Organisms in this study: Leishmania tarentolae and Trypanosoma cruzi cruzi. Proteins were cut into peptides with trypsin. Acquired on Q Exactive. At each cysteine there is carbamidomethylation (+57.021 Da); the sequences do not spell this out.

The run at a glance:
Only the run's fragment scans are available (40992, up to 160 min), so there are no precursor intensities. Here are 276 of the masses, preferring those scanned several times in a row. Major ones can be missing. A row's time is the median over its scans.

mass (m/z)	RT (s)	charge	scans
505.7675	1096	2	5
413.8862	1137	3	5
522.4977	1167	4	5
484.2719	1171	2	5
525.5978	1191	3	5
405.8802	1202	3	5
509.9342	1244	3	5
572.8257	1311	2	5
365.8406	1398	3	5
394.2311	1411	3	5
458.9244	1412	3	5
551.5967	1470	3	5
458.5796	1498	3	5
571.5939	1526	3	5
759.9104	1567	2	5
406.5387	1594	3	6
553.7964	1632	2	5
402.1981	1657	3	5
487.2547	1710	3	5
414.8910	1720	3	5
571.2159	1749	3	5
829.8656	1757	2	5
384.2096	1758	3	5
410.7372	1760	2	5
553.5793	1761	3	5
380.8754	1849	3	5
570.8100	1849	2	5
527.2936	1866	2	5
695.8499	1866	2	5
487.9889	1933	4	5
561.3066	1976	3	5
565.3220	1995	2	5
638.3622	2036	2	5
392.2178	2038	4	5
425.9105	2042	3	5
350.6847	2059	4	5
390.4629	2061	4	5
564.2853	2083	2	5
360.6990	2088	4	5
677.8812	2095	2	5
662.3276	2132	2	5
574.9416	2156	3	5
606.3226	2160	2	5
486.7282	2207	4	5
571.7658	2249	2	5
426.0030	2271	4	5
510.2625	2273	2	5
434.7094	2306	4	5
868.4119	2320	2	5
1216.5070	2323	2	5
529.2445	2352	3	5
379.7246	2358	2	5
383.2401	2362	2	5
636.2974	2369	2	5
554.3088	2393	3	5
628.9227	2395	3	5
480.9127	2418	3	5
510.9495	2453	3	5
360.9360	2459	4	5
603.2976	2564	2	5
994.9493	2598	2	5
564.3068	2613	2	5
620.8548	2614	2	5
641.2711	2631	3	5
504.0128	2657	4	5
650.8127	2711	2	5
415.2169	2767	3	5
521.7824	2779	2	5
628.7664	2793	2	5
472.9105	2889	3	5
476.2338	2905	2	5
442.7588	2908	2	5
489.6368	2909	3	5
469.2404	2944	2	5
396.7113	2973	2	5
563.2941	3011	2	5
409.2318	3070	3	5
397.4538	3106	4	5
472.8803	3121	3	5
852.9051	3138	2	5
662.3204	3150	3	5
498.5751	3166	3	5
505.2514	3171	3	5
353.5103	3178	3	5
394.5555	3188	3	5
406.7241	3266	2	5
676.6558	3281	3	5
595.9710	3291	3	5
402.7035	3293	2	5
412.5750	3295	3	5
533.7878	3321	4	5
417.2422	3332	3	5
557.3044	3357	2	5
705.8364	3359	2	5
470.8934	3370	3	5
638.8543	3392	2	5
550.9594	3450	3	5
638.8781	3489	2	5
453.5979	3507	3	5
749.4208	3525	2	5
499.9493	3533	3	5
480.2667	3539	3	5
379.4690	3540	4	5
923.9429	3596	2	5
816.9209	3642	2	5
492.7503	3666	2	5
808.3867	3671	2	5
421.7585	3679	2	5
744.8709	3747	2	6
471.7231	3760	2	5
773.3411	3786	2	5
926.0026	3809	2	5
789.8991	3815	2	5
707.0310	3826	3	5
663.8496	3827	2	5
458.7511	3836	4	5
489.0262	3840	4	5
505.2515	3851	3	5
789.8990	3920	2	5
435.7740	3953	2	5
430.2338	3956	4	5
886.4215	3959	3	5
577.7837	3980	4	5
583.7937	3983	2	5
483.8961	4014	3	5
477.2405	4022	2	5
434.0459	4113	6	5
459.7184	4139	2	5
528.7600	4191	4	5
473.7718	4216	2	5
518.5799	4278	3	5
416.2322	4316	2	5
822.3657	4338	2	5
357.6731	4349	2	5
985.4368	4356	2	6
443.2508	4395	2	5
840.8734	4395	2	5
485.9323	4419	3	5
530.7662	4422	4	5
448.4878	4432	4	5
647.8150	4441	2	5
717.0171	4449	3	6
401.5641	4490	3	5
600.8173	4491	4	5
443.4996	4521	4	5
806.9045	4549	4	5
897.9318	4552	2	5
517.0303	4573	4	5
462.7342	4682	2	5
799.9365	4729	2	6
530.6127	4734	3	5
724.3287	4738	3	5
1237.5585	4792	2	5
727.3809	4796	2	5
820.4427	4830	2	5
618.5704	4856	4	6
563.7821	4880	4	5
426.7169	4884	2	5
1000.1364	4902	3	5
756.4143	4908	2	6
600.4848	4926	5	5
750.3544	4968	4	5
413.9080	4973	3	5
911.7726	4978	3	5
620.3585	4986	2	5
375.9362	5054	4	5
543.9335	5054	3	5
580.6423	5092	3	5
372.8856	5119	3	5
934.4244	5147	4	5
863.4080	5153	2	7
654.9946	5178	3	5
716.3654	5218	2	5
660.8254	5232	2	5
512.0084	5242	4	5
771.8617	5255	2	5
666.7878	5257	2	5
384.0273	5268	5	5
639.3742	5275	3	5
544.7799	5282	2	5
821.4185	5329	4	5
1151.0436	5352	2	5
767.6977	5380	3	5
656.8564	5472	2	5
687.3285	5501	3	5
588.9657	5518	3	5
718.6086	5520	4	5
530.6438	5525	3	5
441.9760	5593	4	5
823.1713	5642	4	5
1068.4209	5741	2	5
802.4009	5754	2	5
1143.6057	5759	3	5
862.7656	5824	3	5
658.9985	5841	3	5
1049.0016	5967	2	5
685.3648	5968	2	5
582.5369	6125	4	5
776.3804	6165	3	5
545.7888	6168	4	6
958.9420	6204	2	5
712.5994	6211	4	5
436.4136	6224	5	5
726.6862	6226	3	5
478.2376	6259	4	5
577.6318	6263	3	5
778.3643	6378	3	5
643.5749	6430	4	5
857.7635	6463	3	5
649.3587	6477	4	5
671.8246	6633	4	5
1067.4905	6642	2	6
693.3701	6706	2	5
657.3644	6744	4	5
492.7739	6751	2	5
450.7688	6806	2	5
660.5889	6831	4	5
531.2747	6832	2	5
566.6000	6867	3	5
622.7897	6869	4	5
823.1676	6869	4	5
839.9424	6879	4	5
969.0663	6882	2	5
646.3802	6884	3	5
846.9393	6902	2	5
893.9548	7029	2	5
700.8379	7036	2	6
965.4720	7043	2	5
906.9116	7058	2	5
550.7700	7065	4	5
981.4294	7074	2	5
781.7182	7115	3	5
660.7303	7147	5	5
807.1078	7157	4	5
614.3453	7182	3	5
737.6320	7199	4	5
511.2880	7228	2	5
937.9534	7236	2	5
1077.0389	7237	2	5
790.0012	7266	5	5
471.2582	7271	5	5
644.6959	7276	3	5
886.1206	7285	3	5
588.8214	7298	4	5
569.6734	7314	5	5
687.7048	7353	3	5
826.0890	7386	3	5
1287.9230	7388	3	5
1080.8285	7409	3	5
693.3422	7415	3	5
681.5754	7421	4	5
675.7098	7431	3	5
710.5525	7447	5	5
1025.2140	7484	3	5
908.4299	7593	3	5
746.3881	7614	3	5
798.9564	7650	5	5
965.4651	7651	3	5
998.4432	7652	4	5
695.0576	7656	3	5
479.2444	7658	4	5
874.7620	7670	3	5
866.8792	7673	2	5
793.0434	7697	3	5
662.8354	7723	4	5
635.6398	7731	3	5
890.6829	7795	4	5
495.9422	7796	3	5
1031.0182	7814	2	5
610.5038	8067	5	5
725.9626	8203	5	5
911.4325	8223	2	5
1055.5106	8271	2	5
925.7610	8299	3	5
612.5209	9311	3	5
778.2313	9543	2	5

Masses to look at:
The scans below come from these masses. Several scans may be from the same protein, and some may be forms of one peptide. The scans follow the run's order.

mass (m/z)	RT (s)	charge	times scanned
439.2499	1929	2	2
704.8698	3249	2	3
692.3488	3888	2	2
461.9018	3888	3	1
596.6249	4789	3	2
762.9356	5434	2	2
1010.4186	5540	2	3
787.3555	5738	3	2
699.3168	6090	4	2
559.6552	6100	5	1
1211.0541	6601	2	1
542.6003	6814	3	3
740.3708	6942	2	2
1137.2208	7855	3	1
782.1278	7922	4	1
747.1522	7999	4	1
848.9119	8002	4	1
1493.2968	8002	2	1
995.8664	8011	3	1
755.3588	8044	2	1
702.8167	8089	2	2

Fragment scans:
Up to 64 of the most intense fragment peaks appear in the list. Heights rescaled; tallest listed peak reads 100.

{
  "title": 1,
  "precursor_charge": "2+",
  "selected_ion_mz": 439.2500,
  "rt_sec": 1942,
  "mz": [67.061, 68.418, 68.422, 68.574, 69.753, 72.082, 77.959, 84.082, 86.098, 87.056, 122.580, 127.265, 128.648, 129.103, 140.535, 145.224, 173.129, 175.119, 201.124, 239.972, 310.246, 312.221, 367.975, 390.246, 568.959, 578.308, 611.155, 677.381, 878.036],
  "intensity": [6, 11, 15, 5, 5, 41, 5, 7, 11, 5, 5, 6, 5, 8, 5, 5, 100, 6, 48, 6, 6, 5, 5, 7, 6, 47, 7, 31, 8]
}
Peptide call: SLVGMSKR, firm, 98%
Annotated peaks: 173.129 a2; 201.124 b2; 578.308 y5; 72.082 immonium V; 677.381 y6; 86.098 immonium L/I; 390.246 y3; 84.082 immonium K-NH3; 175.119 y1

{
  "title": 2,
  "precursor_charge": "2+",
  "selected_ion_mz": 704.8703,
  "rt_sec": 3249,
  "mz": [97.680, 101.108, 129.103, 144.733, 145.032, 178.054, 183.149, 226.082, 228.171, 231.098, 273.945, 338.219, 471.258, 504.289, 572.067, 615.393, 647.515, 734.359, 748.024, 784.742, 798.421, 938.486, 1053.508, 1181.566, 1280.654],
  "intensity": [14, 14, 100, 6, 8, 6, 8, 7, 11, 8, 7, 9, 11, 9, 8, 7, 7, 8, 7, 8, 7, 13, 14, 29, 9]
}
Peptide call: KVQDTFWSNRK, firm, 99%
Annotated peaks: 129.103 y1-H2O; 1181.566 y9; 1053.508 y8; 101.108 a1; 938.486 y7; 471.258 b4; 228.171 b2; 1280.654 y10; 338.219 b3-H2O; 504.289 y4

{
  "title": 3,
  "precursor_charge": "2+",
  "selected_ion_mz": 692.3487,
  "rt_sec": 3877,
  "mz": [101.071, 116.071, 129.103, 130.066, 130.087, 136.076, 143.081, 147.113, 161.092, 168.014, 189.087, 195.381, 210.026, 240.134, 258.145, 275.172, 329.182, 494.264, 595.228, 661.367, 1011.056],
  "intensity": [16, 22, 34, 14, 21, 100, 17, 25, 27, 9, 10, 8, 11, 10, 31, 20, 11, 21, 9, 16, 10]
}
Peptide call: STYNEKSWLQK, firm, 99%
Annotated peaks: 136.076 immonium Y; 129.103 y1-H2O; 258.145 y2-NH3; 161.092 a2; 147.113 y1; 130.087 y1-NH3; 275.172 y2; 661.367 y5; 101.071 immonium Q; 189.087 b2; 595.228 b5

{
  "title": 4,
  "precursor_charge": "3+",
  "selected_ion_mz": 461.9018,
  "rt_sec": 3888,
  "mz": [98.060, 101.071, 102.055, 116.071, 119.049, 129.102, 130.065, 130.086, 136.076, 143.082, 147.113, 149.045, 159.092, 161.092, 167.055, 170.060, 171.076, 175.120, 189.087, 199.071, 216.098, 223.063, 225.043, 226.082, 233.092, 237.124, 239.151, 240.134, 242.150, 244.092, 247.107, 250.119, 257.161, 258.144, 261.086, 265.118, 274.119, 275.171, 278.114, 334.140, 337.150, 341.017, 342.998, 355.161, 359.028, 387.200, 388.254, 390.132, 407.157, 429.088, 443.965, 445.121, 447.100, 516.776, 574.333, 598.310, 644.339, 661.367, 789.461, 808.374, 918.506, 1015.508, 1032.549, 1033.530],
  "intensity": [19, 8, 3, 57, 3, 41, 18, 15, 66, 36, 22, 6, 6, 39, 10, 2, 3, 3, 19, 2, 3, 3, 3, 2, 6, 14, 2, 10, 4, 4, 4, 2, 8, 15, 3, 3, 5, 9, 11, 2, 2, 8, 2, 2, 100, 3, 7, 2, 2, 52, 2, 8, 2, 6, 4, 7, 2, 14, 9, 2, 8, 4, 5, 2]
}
The same neutral mass as scan 3, at another charge and at about the same time. The peaks in common include scan 3's b2, y1, y2 and y5.
Peptide call: STYNEKSWLQK, firm, 99%
Annotated peaks: 136.076 immonium Y; 129.102 y1-H2O; 161.092 a2; 147.113 y1; 189.087 b2; 258.144 y2-NH3; 130.086 y1-NH3; 661.367 y5; 275.171 y2; 789.461 y6; 257.161 y2-H2O; 918.506 y7; 101.071 immonium Q; 388.254 y3; 598.310 y9^2+; 159.092 immonium W; 516.776 y8^2+; 1032.549 y8; 574.333 y4; 171.076 b2-H2O; 102.055 immonium E; 387.200 internal-SWL; 407.157 internal-YNE; 644.339 y5-NH3; 334.140 b3-H2O

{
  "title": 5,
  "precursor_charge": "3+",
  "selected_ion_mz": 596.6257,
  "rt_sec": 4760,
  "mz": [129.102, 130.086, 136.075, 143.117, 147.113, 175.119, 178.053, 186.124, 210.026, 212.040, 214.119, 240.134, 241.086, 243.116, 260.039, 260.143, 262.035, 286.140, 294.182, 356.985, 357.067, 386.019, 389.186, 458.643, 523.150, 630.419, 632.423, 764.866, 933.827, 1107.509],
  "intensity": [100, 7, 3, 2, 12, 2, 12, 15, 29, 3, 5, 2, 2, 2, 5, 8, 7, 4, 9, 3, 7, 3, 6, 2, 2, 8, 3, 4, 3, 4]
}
Peptide call: MKESEEEARYLQFK, good, 90%
Annotated peaks: 129.102 y1-H2O; 147.113 y1; 294.182 y2; 260.143 b2; 130.086 y1-NH3; 389.186 b3; 764.866 y12^2+; 136.075 immonium Y; 243.116 b2-NH3

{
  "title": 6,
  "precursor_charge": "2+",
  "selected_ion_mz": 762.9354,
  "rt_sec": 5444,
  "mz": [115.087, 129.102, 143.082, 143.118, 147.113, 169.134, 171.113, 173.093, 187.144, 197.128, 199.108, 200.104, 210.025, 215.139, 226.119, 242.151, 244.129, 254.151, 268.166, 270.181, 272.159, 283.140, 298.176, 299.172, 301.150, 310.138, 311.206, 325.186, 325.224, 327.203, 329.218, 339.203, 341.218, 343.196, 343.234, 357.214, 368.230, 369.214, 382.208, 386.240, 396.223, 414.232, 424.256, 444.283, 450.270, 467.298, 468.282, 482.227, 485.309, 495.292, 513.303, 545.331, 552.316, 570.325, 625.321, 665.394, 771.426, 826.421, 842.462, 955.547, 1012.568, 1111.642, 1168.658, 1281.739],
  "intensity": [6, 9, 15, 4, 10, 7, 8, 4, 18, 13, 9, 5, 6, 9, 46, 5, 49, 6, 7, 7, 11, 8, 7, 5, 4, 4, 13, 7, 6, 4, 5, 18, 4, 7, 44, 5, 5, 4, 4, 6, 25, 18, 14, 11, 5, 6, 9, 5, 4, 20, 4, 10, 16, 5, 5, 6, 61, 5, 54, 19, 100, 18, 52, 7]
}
Peptide call: AATLGVGIAPETTPVK, firm, 99%
Annotated peaks: 1012.568 y10; 771.426 y7; 842.462 y8; 1168.658 y12; 244.129 b3; 226.119 b3-H2O; 343.234 y3; 396.223 b5-H2O; 495.292 b6-H2O; 955.547 y9; 187.144 internal-TL-CO; 1111.642 y11; 339.203 b4-H2O; 414.232 b5; 552.316 b7-H2O; 143.082 b2; 197.128 internal-PV; 444.283 y4; 272.159 internal-TLG; 147.113 y1; 545.331 y5; 199.108 internal-TP; 129.102 y1-H2O; 215.139 internal-TL; 171.113 internal-LG; 270.181 internal-LGV; 343.196 internal-ATLG; 169.134 internal-PV-CO; 298.176 internal-TPV; 1281.739 y13; 386.240 a5; 115.087 a2; 665.394 b8-H2O; 325.224 y3-H2O; 254.151 internal-TLG-H2O; 242.151 internal-GIA; 329.218 a4; 357.214 b4; 570.325 b7; 625.321 internal-PETTPV; 485.309 a6; 341.218 internal-VGIA; 143.118 internal-LG-CO; 513.303 b6; 173.093 internal-AT; 327.203 internal-LGVG

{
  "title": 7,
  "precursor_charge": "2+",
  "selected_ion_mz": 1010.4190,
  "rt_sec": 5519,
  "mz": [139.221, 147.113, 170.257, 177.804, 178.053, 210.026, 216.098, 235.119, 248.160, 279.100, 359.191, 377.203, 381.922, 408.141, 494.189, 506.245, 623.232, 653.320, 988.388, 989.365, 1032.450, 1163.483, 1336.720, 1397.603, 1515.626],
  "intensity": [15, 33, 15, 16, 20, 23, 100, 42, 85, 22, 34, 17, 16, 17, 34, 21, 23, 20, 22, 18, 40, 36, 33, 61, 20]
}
Peptide call: TNYDEPHMYTDFEETK, firm, 99%
Annotated peaks: 216.098 b2; 248.160 y2; 1397.603 y11; 235.119 internal-PH; 1032.450 y8; 1163.483 y9; 494.189 b4; 359.191 y3-H2O; 147.113 y1; 623.232 b5; 279.100 internal-YD; 988.388 b8; 506.245 y4; 653.320 y5; 377.203 y3; 408.141 internal-YDE

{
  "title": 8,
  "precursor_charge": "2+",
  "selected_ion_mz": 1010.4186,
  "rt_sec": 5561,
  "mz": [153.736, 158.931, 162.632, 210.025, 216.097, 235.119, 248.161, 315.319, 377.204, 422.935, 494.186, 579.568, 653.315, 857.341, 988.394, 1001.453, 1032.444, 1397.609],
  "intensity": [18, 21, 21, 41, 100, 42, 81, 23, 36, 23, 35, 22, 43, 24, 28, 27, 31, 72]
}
The same precursor as scan 7. Shared peaks include that scan's b2, b4, b8, y2, y3, y5, y8 and y11.
Peptide call: TNYDEPHMYTDFEETK, firm, 99%
Annotated peaks: 216.097 b2; 248.161 y2; 1397.609 y11; 653.315 y5; 235.119 internal-PH; 377.204 y3; 494.186 b4; 1032.444 y8; 988.394 b8; 857.341 b7

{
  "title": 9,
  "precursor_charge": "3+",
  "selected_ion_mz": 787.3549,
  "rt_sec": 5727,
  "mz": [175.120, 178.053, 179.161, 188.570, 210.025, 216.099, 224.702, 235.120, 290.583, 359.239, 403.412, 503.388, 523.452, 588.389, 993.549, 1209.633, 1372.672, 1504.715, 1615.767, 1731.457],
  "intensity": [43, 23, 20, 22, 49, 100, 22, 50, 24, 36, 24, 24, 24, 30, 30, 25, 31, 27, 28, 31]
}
Against scan 7, this peptide measures about 340.22 Da heavier. Shared peaks include scan 7's b2. Shifted by that mass: that scan's y2 to 588.389 (y5 here), y5 to 993.549 (y8 here), y8 to 1372.672 (y11 here).
Peptide call: TNYDEPHMYTDFEETKAIR, good, 90%
Annotated peaks: 216.099 b2; 235.120 internal-PH; 175.120 y1; 359.239 y3; 1372.672 y11; 588.389 y5; 993.549 y8; 1209.633 y10

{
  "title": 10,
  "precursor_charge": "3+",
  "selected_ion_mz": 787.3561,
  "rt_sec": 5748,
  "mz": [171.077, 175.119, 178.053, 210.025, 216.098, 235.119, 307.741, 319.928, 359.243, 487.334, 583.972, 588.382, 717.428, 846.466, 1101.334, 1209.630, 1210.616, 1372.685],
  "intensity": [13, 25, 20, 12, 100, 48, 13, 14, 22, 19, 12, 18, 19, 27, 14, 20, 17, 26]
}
Same precursor as scan 9 and at about the same time. Shared peaks include that scan's b2, y1, y3, y5, y10 and y11.
Peptide call: TNYDEPHMYTDFEETKAIR, firm, 99%
Annotated peaks: 216.098 b2; 235.119 internal-PH; 846.466 y7; 1372.685 y11; 175.119 y1; 359.243 y3; 1209.630 y10; 717.428 y6; 487.334 y4; 588.382 y5

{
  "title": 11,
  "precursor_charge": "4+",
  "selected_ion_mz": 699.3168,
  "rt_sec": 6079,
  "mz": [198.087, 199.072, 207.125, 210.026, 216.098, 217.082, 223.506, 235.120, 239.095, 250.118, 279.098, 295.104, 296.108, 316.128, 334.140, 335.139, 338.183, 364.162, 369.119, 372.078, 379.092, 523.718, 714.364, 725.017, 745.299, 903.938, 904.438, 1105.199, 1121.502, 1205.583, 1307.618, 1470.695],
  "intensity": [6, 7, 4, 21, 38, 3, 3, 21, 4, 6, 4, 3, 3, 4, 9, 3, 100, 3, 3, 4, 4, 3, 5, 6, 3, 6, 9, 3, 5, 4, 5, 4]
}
Peptide call: TNYDEPHMYTDFEETKAIRDYR, tentative, 60%; or something unlisted, tentative, 40%
Annotated peaks: 338.183 y2; 216.098 b2; 235.120 internal-PH; 904.438 y14^2+ isotope; 199.072 b2-NH3; 903.938 y14^2+; 198.087 b2-H2O; 714.364 y11^2+; 279.098 internal-YD; 207.125 internal-PH-CO; 217.082 internal-TD; 745.299 internal-PHMYTD; 364.162 internal-EPH

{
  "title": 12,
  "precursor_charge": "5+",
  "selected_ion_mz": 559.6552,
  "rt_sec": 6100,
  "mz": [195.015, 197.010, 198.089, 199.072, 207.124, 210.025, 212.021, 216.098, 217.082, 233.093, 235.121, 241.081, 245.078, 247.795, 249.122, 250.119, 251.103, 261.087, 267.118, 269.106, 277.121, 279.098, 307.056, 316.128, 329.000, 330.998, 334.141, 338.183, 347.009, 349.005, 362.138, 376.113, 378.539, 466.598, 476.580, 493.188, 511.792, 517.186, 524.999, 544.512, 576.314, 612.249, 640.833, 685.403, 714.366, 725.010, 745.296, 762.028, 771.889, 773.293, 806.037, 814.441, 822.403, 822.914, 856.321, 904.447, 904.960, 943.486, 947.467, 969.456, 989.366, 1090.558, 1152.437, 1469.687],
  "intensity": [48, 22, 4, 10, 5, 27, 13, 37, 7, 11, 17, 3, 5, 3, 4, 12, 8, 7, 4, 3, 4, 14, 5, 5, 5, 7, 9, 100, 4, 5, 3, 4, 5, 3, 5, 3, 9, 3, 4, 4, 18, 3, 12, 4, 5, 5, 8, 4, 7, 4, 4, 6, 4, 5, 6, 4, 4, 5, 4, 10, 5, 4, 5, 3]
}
Peptide call: TNYDEPHMYTDFEETKAIRDYR, good, 90%
Annotated peaks: 338.183 y2; 216.098 b2; 576.314 y9^2+; 640.833 y10^2+; 969.456 y15^2+; 199.072 b2-NH3; 511.792 y8^2+; 745.296 internal-PHMYTD; 771.889 y12^2+; 476.580 y11^3+; 714.366 y11^2+; 822.403 y13^2+; 198.089 b2-H2O; 806.037 y19^3+; 362.138 b3-NH3

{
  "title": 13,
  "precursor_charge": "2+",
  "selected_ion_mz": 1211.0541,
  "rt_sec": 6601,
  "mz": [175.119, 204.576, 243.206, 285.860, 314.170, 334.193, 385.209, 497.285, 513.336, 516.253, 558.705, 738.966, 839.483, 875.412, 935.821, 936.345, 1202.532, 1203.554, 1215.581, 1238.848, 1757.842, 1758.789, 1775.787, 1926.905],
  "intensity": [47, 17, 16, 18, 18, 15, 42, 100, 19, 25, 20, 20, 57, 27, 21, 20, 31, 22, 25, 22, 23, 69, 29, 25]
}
Peptide call: EALAMMPEGFETCDVSRPPQR, good, 90%
Annotated peaks: 497.285 y4; 839.483 y7; 175.119 y1; 385.209 b4; 1202.532 parent-NH3^2+; 516.253 b5; 1215.581 y10; 314.170 b3

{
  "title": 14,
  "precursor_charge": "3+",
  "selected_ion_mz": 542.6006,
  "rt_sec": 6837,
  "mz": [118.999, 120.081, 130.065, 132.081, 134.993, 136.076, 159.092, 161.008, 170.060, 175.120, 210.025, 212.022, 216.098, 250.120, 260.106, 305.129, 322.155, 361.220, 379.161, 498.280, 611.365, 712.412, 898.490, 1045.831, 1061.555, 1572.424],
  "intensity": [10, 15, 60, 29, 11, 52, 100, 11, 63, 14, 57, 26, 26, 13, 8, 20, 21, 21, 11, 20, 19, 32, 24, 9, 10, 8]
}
Peptide call: WYTNYWTLHSVR, firm, 99%
Annotated peaks: 159.092 immonium W; 136.076 immonium Y; 712.412 y6; 216.098 internal-TN; 898.490 y7; 322.155 a2; 361.220 y3; 498.280 y4; 611.365 y5; 175.120 y1; 379.161 internal-YTN; 1061.555 y8

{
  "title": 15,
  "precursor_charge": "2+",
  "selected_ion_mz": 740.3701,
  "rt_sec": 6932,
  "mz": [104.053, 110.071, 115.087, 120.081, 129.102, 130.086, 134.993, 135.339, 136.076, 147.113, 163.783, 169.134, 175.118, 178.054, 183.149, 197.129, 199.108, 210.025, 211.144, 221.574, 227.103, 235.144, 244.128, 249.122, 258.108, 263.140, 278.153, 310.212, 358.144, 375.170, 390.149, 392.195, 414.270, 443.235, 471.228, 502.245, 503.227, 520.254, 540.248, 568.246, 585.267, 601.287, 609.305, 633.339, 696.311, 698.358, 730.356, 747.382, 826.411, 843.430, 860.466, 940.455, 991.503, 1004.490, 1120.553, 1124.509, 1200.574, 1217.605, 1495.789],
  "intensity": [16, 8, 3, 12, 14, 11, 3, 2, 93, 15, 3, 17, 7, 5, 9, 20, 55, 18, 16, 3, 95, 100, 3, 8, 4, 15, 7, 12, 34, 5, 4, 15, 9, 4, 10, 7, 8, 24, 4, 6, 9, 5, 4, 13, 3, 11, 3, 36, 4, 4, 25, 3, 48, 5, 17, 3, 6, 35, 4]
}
Peptide call: YVPEMLNIQNMK, firm, 99%
Annotated peaks: 235.144 a2; 227.103 internal-PE; 136.076 immonium Y; 199.108 internal-PE-CO; 991.503 y8; 747.382 y6; 1217.605 y10; 358.144 internal-PEM; 860.466 y7; 520.254 y4; 197.129 internal-VP; 169.134 internal-VP-CO; 1120.553 y9; 104.053 immonium M; 392.195 y3; 147.113 y1; 263.140 b2; 129.102 y1-H2O; 633.339 y5; 698.358 internal-PEMLNI; 130.086 y1-NH3; 471.228 b4-H2O; 585.267 internal-PEMLN; 503.227 y4-NH3; 278.153 y2; 502.245 y4-H2O; 1200.574 y10-NH3; 375.170 y3-NH3; 609.305 y10^2+; 843.430 y7-NH3; 730.356 y6-NH3

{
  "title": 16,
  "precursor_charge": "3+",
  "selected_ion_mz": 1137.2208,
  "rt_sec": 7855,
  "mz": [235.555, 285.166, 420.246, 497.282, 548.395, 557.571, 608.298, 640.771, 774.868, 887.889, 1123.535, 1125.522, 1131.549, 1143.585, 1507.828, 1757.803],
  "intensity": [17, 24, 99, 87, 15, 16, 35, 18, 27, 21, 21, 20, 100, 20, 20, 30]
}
Peptide call: QRYSAAALKEALAMMPEGFETCDVSRPPQR, tentative, 60%; or something unlisted, tentative, 40%
Annotated peaks: 1131.549 parent-NH3^3+; 420.246 y7^2+; 497.282 y4; 608.298 y10^2+; 1757.803 y15-NH3; 774.868 y13^2+; 285.166 b2

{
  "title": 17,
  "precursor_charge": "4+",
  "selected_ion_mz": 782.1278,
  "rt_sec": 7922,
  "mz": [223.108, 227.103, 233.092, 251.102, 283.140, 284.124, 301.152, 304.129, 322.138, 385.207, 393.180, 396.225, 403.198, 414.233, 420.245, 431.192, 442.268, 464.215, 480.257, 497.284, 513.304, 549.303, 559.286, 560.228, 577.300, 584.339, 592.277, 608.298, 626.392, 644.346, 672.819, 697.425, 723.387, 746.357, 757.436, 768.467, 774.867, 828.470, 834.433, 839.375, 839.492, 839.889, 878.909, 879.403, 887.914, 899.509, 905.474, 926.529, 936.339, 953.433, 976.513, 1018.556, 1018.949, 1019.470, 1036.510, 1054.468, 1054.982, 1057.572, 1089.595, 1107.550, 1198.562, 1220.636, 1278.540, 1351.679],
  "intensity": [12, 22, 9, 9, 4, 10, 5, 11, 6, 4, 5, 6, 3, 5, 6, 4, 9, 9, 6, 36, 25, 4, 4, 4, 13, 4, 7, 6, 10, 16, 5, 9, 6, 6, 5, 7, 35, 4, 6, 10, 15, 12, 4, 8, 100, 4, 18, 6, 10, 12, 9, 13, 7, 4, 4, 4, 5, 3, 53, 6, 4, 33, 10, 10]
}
Against scan 13, the neutral mass is about 704.39 Da heavier. Recurring here: scan 13's y4 and y7. Shifted by that mass: scan 13's b3 to 1018.556 (b10 here), b4 to 1089.595 (b11 here), b5 to 1220.636 (b12 here).
Peptide call: YSAAALKEALAMMPEGFETCDVSRPPQR, firm, 99%
Annotated peaks: 887.914 y15^2+; 1089.595 b11; 497.284 y4; 774.867 y13^2+; 1220.636 b12; 227.103 internal-PE; 905.474 b9; 839.492 y7; 1018.556 b10; 577.300 b6; 953.433 y16^2+; 223.108 a2; 304.129 b3-H2O; 839.375 y14^2+; 1351.679 b13; 284.124 internal-PEG; 251.102 b2; 442.268 internal-ALKE; 233.092 b2-H2O; 464.215 b5; 879.403 y15-NH3^2+; 592.277 y15^3+; 1018.949 y17^2+; 834.433 b8; 420.245 y7^2+; 746.357 y12^2+; 608.298 y10^2+; 322.138 b3; 723.387 y6-NH3; 480.257 y4-NH3; 672.819 y11^2+; 301.152 internal-SAAA; 393.180 b4; 559.286 b6-H2O; 431.192 internal-PEGF; 1198.562 y10-NH3; 549.303 a6; 878.909 y15-H2O^2+; 385.207 internal-EALA; 1054.468 y18^2+

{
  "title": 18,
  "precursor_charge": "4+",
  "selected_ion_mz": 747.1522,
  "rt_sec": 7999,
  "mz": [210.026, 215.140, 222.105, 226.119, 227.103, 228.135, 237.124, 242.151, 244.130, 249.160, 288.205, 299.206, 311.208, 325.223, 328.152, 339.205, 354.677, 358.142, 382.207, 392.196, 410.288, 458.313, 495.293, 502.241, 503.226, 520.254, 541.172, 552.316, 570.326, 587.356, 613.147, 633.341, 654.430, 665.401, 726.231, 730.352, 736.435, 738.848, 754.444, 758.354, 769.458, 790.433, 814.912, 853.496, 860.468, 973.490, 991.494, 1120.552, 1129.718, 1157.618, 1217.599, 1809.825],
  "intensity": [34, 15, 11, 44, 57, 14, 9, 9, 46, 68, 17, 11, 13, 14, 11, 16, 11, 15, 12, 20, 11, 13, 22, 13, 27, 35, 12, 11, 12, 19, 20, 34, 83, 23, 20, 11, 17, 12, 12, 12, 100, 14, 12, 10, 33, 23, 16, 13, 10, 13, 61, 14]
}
Against scan 15, this peptide measures about 1505.85 Da heavier. The peaks in common include that scan's y3, y4, y5, y7, y9 and y10.
Peptide call: AATLGVGIAPETTPVKYVPEMLNIQNMK, good, 90%
Annotated peaks: 1217.599 y10; 244.130 b3; 226.119 b3-H2O; 520.254 y4; 633.341 y5; 860.468 y7; 503.226 y4-NH3; 665.401 b8-H2O; 495.293 b6-H2O; 392.196 y3; 587.356 internal-PVKYV; 736.435 b9-H2O; 339.205 b4-H2O; 358.142 internal-PEM; 325.223 internal-PVK; 1120.552 y9; 502.241 y4-H2O; 754.444 b9; 570.326 b7; 730.352 y6-NH3; 552.316 b7-H2O; 328.152 internal-PET; 242.151 internal-GIA

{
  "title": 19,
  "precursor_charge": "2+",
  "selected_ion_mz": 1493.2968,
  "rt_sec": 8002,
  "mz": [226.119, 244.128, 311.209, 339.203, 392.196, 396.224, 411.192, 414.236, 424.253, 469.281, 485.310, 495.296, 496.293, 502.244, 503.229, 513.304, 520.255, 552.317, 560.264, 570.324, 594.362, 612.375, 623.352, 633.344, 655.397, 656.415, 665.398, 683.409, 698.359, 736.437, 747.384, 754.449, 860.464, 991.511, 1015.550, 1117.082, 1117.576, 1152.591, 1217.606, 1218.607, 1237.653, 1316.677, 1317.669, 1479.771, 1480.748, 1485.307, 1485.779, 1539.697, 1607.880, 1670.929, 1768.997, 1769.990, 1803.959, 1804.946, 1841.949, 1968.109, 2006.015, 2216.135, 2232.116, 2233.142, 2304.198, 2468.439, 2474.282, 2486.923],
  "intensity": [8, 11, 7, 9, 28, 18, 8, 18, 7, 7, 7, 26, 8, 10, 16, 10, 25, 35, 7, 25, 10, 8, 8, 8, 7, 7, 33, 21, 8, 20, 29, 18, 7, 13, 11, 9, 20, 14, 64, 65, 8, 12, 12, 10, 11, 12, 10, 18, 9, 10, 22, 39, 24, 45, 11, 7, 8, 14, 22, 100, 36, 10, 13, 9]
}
The same neutral mass as scan 18, in a different charge state and at about the same time. The peaks in common include that scan's b3, b7, b9, y3, y4, y5, y7 and y10.
Peptide call: AATLGVGIAPETTPVKYVPEMLNIQNMK, firm, 99%
Annotated peaks: 1218.607 y10 isotope; 1217.606 y10; 1769.990 b18 isotope; 552.317 b7-H2O; 665.398 b8-H2O; 747.384 y6; 392.196 y3; 495.296 b6-H2O; 520.255 y4; 570.324 b7; 1803.959 y15; 2232.116 y19; 1768.997 b18; 683.409 b8; 736.437 b9-H2O; 396.224 b5-H2O; 414.236 b5; 754.449 b9; 503.229 y4-NH3; 991.511 y8; 1316.677 y11; 244.128 b3; 513.304 b6; 502.244 y4-H2O; 339.203 b4-H2O; 2006.015 y17; 633.344 y5; 698.359 internal-PEMLNI; 226.119 b3-H2O; 485.310 a6; 860.464 y7; 469.281 internal-LNIQ

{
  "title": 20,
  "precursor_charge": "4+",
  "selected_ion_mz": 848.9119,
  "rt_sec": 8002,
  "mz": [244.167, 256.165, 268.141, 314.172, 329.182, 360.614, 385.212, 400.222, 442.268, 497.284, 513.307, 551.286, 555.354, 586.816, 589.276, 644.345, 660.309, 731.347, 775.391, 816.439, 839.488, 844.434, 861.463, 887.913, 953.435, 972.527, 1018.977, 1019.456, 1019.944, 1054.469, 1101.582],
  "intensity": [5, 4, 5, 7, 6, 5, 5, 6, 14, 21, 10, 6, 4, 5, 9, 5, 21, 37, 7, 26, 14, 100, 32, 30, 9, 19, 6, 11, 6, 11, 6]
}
Relative to scan 17, this peptide measures about 267.14 Da heavier. Shared peaks include scan 17's y4, y7, y15^2+, y16^2+ and y18^2+. Shifted by that mass: scan 17's b3 to 589.276 (b5 here), b4 to 660.309 (b6 here), b5 to 731.347 (b7 here), b6 to 844.434 (b8 here), b8 to 1101.582 (b10 here).
Peptide call: [Gln->pyro-Glu]-QRYSAAALKEALAMMPEGFETCDVSRPPQR, good, 90%
Annotated peaks: 844.434 b8; 731.347 b7; 887.913 y15^2+; 816.439 a8; 660.309 b6; 497.284 y4; 972.527 b9; 442.268 internal-ALKE; 839.488 y7; 1054.469 y18^2+; 953.435 y16^2+; 589.276 b5; 314.172 internal-EAL; 329.182 internal-KEA; 551.286 b10^2+; 1101.582 b10; 586.816 b11^2+; 268.141 b2; 256.165 internal-AAL

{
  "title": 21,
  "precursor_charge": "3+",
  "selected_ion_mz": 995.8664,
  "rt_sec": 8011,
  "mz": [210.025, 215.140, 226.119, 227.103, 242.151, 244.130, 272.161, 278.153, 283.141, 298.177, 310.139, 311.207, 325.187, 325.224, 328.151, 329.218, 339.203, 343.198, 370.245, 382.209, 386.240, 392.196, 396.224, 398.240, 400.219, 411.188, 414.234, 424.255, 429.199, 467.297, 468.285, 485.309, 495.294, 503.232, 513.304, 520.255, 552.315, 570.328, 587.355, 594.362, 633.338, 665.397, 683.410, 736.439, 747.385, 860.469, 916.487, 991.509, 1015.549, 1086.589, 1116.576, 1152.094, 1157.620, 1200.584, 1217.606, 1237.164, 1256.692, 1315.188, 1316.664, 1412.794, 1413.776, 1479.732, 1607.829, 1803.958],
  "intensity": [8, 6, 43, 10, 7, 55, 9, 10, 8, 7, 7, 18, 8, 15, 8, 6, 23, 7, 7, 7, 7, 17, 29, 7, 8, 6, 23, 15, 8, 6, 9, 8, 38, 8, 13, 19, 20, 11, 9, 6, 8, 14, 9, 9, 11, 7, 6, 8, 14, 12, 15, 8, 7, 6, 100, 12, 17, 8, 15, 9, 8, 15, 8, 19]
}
Same neutral mass as scan 19, at another charge and at about the same time. Recurring here: scan 19's y4, y5, y6, y7, y8, y10, y11 and y15.
Peptide call: AATLGVGIAPETTPVKYVPEMLNIQNMK, firm, 99%
Annotated peaks: 1217.606 y10; 244.130 b3; 226.119 b3-H2O; 495.294 b6-H2O; 396.224 b5-H2O; 339.203 b4-H2O; 414.234 b5; 552.315 b7-H2O; 1803.958 y15; 520.255 y4; 392.196 y3; 1479.732 y12; 325.224 internal-PVK; 1316.664 y11; 1116.576 y19^2+; 665.397 b8-H2O; 513.304 b6; 747.385 y6; 570.328 b7; 278.153 y2; 227.103 internal-PE; 272.161 internal-TLG; 736.439 b9-H2O; 587.355 internal-PVKYV; 683.410 b8; 328.151 internal-PET; 503.232 y4-NH3; 1152.094 y20^2+; 991.509 y8; 429.199 internal-PETT; 633.338 y5; 485.309 a6; 1315.188 y24^2+; 1607.829 y13; 343.198 internal-ATLG; 298.177 internal-TPV; 310.139 internal-PET-H2O; 242.151 internal-IQ; 860.469 y7; 386.240 a5; 215.140 internal-TL; 1200.584 y10-NH3

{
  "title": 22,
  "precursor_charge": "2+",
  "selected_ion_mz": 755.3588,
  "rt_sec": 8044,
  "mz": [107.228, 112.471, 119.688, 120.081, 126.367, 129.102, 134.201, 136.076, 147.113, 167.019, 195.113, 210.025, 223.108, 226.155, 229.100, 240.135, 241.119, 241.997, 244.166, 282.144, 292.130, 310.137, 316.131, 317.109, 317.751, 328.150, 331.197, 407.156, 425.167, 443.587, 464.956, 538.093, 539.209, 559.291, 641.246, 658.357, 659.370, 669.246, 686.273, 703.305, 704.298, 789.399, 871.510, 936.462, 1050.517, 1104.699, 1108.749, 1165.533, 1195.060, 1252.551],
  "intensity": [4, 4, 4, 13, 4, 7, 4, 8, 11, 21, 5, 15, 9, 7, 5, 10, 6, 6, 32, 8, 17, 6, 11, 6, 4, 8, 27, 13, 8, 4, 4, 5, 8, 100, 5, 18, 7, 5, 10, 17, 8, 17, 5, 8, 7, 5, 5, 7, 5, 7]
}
Peptide call: DKTTTESSTWEPK, fair, 75%; or something unlisted, speculative, 25%
Annotated peaks: 559.291 y4; 244.166 y2; 331.197 internal-KTT; 147.113 y1; 328.150 b3-NH3; 129.102 y1-H2O; 226.155 y2-H2O; 1165.533 y10

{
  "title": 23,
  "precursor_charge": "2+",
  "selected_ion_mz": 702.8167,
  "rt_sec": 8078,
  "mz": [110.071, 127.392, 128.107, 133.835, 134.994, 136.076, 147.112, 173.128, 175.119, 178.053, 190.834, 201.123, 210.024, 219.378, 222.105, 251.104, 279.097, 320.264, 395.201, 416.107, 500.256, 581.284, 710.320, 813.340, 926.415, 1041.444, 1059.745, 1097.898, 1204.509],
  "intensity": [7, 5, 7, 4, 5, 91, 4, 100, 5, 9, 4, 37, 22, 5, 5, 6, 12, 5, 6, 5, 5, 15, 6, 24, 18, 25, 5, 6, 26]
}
Peptide call: no confident match

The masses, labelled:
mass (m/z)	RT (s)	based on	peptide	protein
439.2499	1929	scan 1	SLVGMSKR	Uncharacterized protein (A0A640KLN4)
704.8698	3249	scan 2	KVQDTFWSNRK	Uncharacterized protein (A0A640KLN4)
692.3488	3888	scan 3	STYNEKSWLQK	Uncharacterized protein (A0A640KLN4)
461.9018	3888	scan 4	STYNEKSWLQK	Uncharacterized protein (A0A640KLN4)
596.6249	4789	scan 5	MKESEEEARYLQFK	Uncharacterized protein (A0A640KLN4)
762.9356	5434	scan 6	AATLGVGIAPETTPVK	Uncharacterized protein (A0A640KLN4)
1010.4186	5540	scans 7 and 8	TNYDEPHMYTDFEETK	Uncharacterized protein (A0A640KLN4)
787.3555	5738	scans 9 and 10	TNYDEPHMYTDFEETKAIR	Uncharacterized protein (A0A640KLN4)
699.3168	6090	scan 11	TNYDEPHMYTDFEETKAIRDYR (uncertain)	Uncharacterized protein (A0A640KLN4), if the peptide is right
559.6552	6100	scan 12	TNYDEPHMYTDFEETKAIRDYR	Uncharacterized protein (A0A640KLN4)
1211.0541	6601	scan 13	EALAMMPEGFETCDVSRPPQR	Uncharacterized protein (A0A640KLN4)
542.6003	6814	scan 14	WYTNYWTLHSVR	Uncharacterized protein (A0A640KLN4)
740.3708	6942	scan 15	YVPEMLNIQNMK	Uncharacterized protein (A0A640KLN4)
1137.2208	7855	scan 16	QRYSAAALKEALAMMPEGFETCDVSRPPQR (uncertain)	Uncharacterized protein (A0A640KLN4), if the peptide is right
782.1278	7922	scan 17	YSAAALKEALAMMPEGFETCDVSRPPQR	Uncharacterized protein (A0A640KLN4)
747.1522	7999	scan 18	AATLGVGIAPETTPVKYVPEMLNIQNMK	Uncharacterized protein (A0A640KLN4)
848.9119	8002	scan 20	[Gln->pyro-Glu]-QRYSAAALKEALAMMPEGFETCDVSRPPQR	Uncharacterized protein (A0A640KLN4)
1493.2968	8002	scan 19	AATLGVGIAPETTPVKYVPEMLNIQNMK	Uncharacterized protein (A0A640KLN4)
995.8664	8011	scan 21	AATLGVGIAPETTPVKYVPEMLNIQNMK	Uncharacterized protein (A0A640KLN4)
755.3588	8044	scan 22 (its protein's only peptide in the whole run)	DKTTTESSTWEPK (uncertain)	Putative trans-sialidase, Group II (A0A2V2VRA5), if the peptide is right (rests on one peptide)
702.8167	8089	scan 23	unassigned	-

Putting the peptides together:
- Scans 1, 2, 3, 4, 5, 6, 7, 8, 9, 10, 12, 13, 14, 15, 17, 18, 19, 20 and 21: 14 peptides of Uncharacterized protein (LtaPh_2824300, A0A640KLN4). These scans cover residues 11-38, 50-60, 76-105, 117-128, 148-169 and 178-210 of its 244 residues. Scans 11 and 16 may belong here too.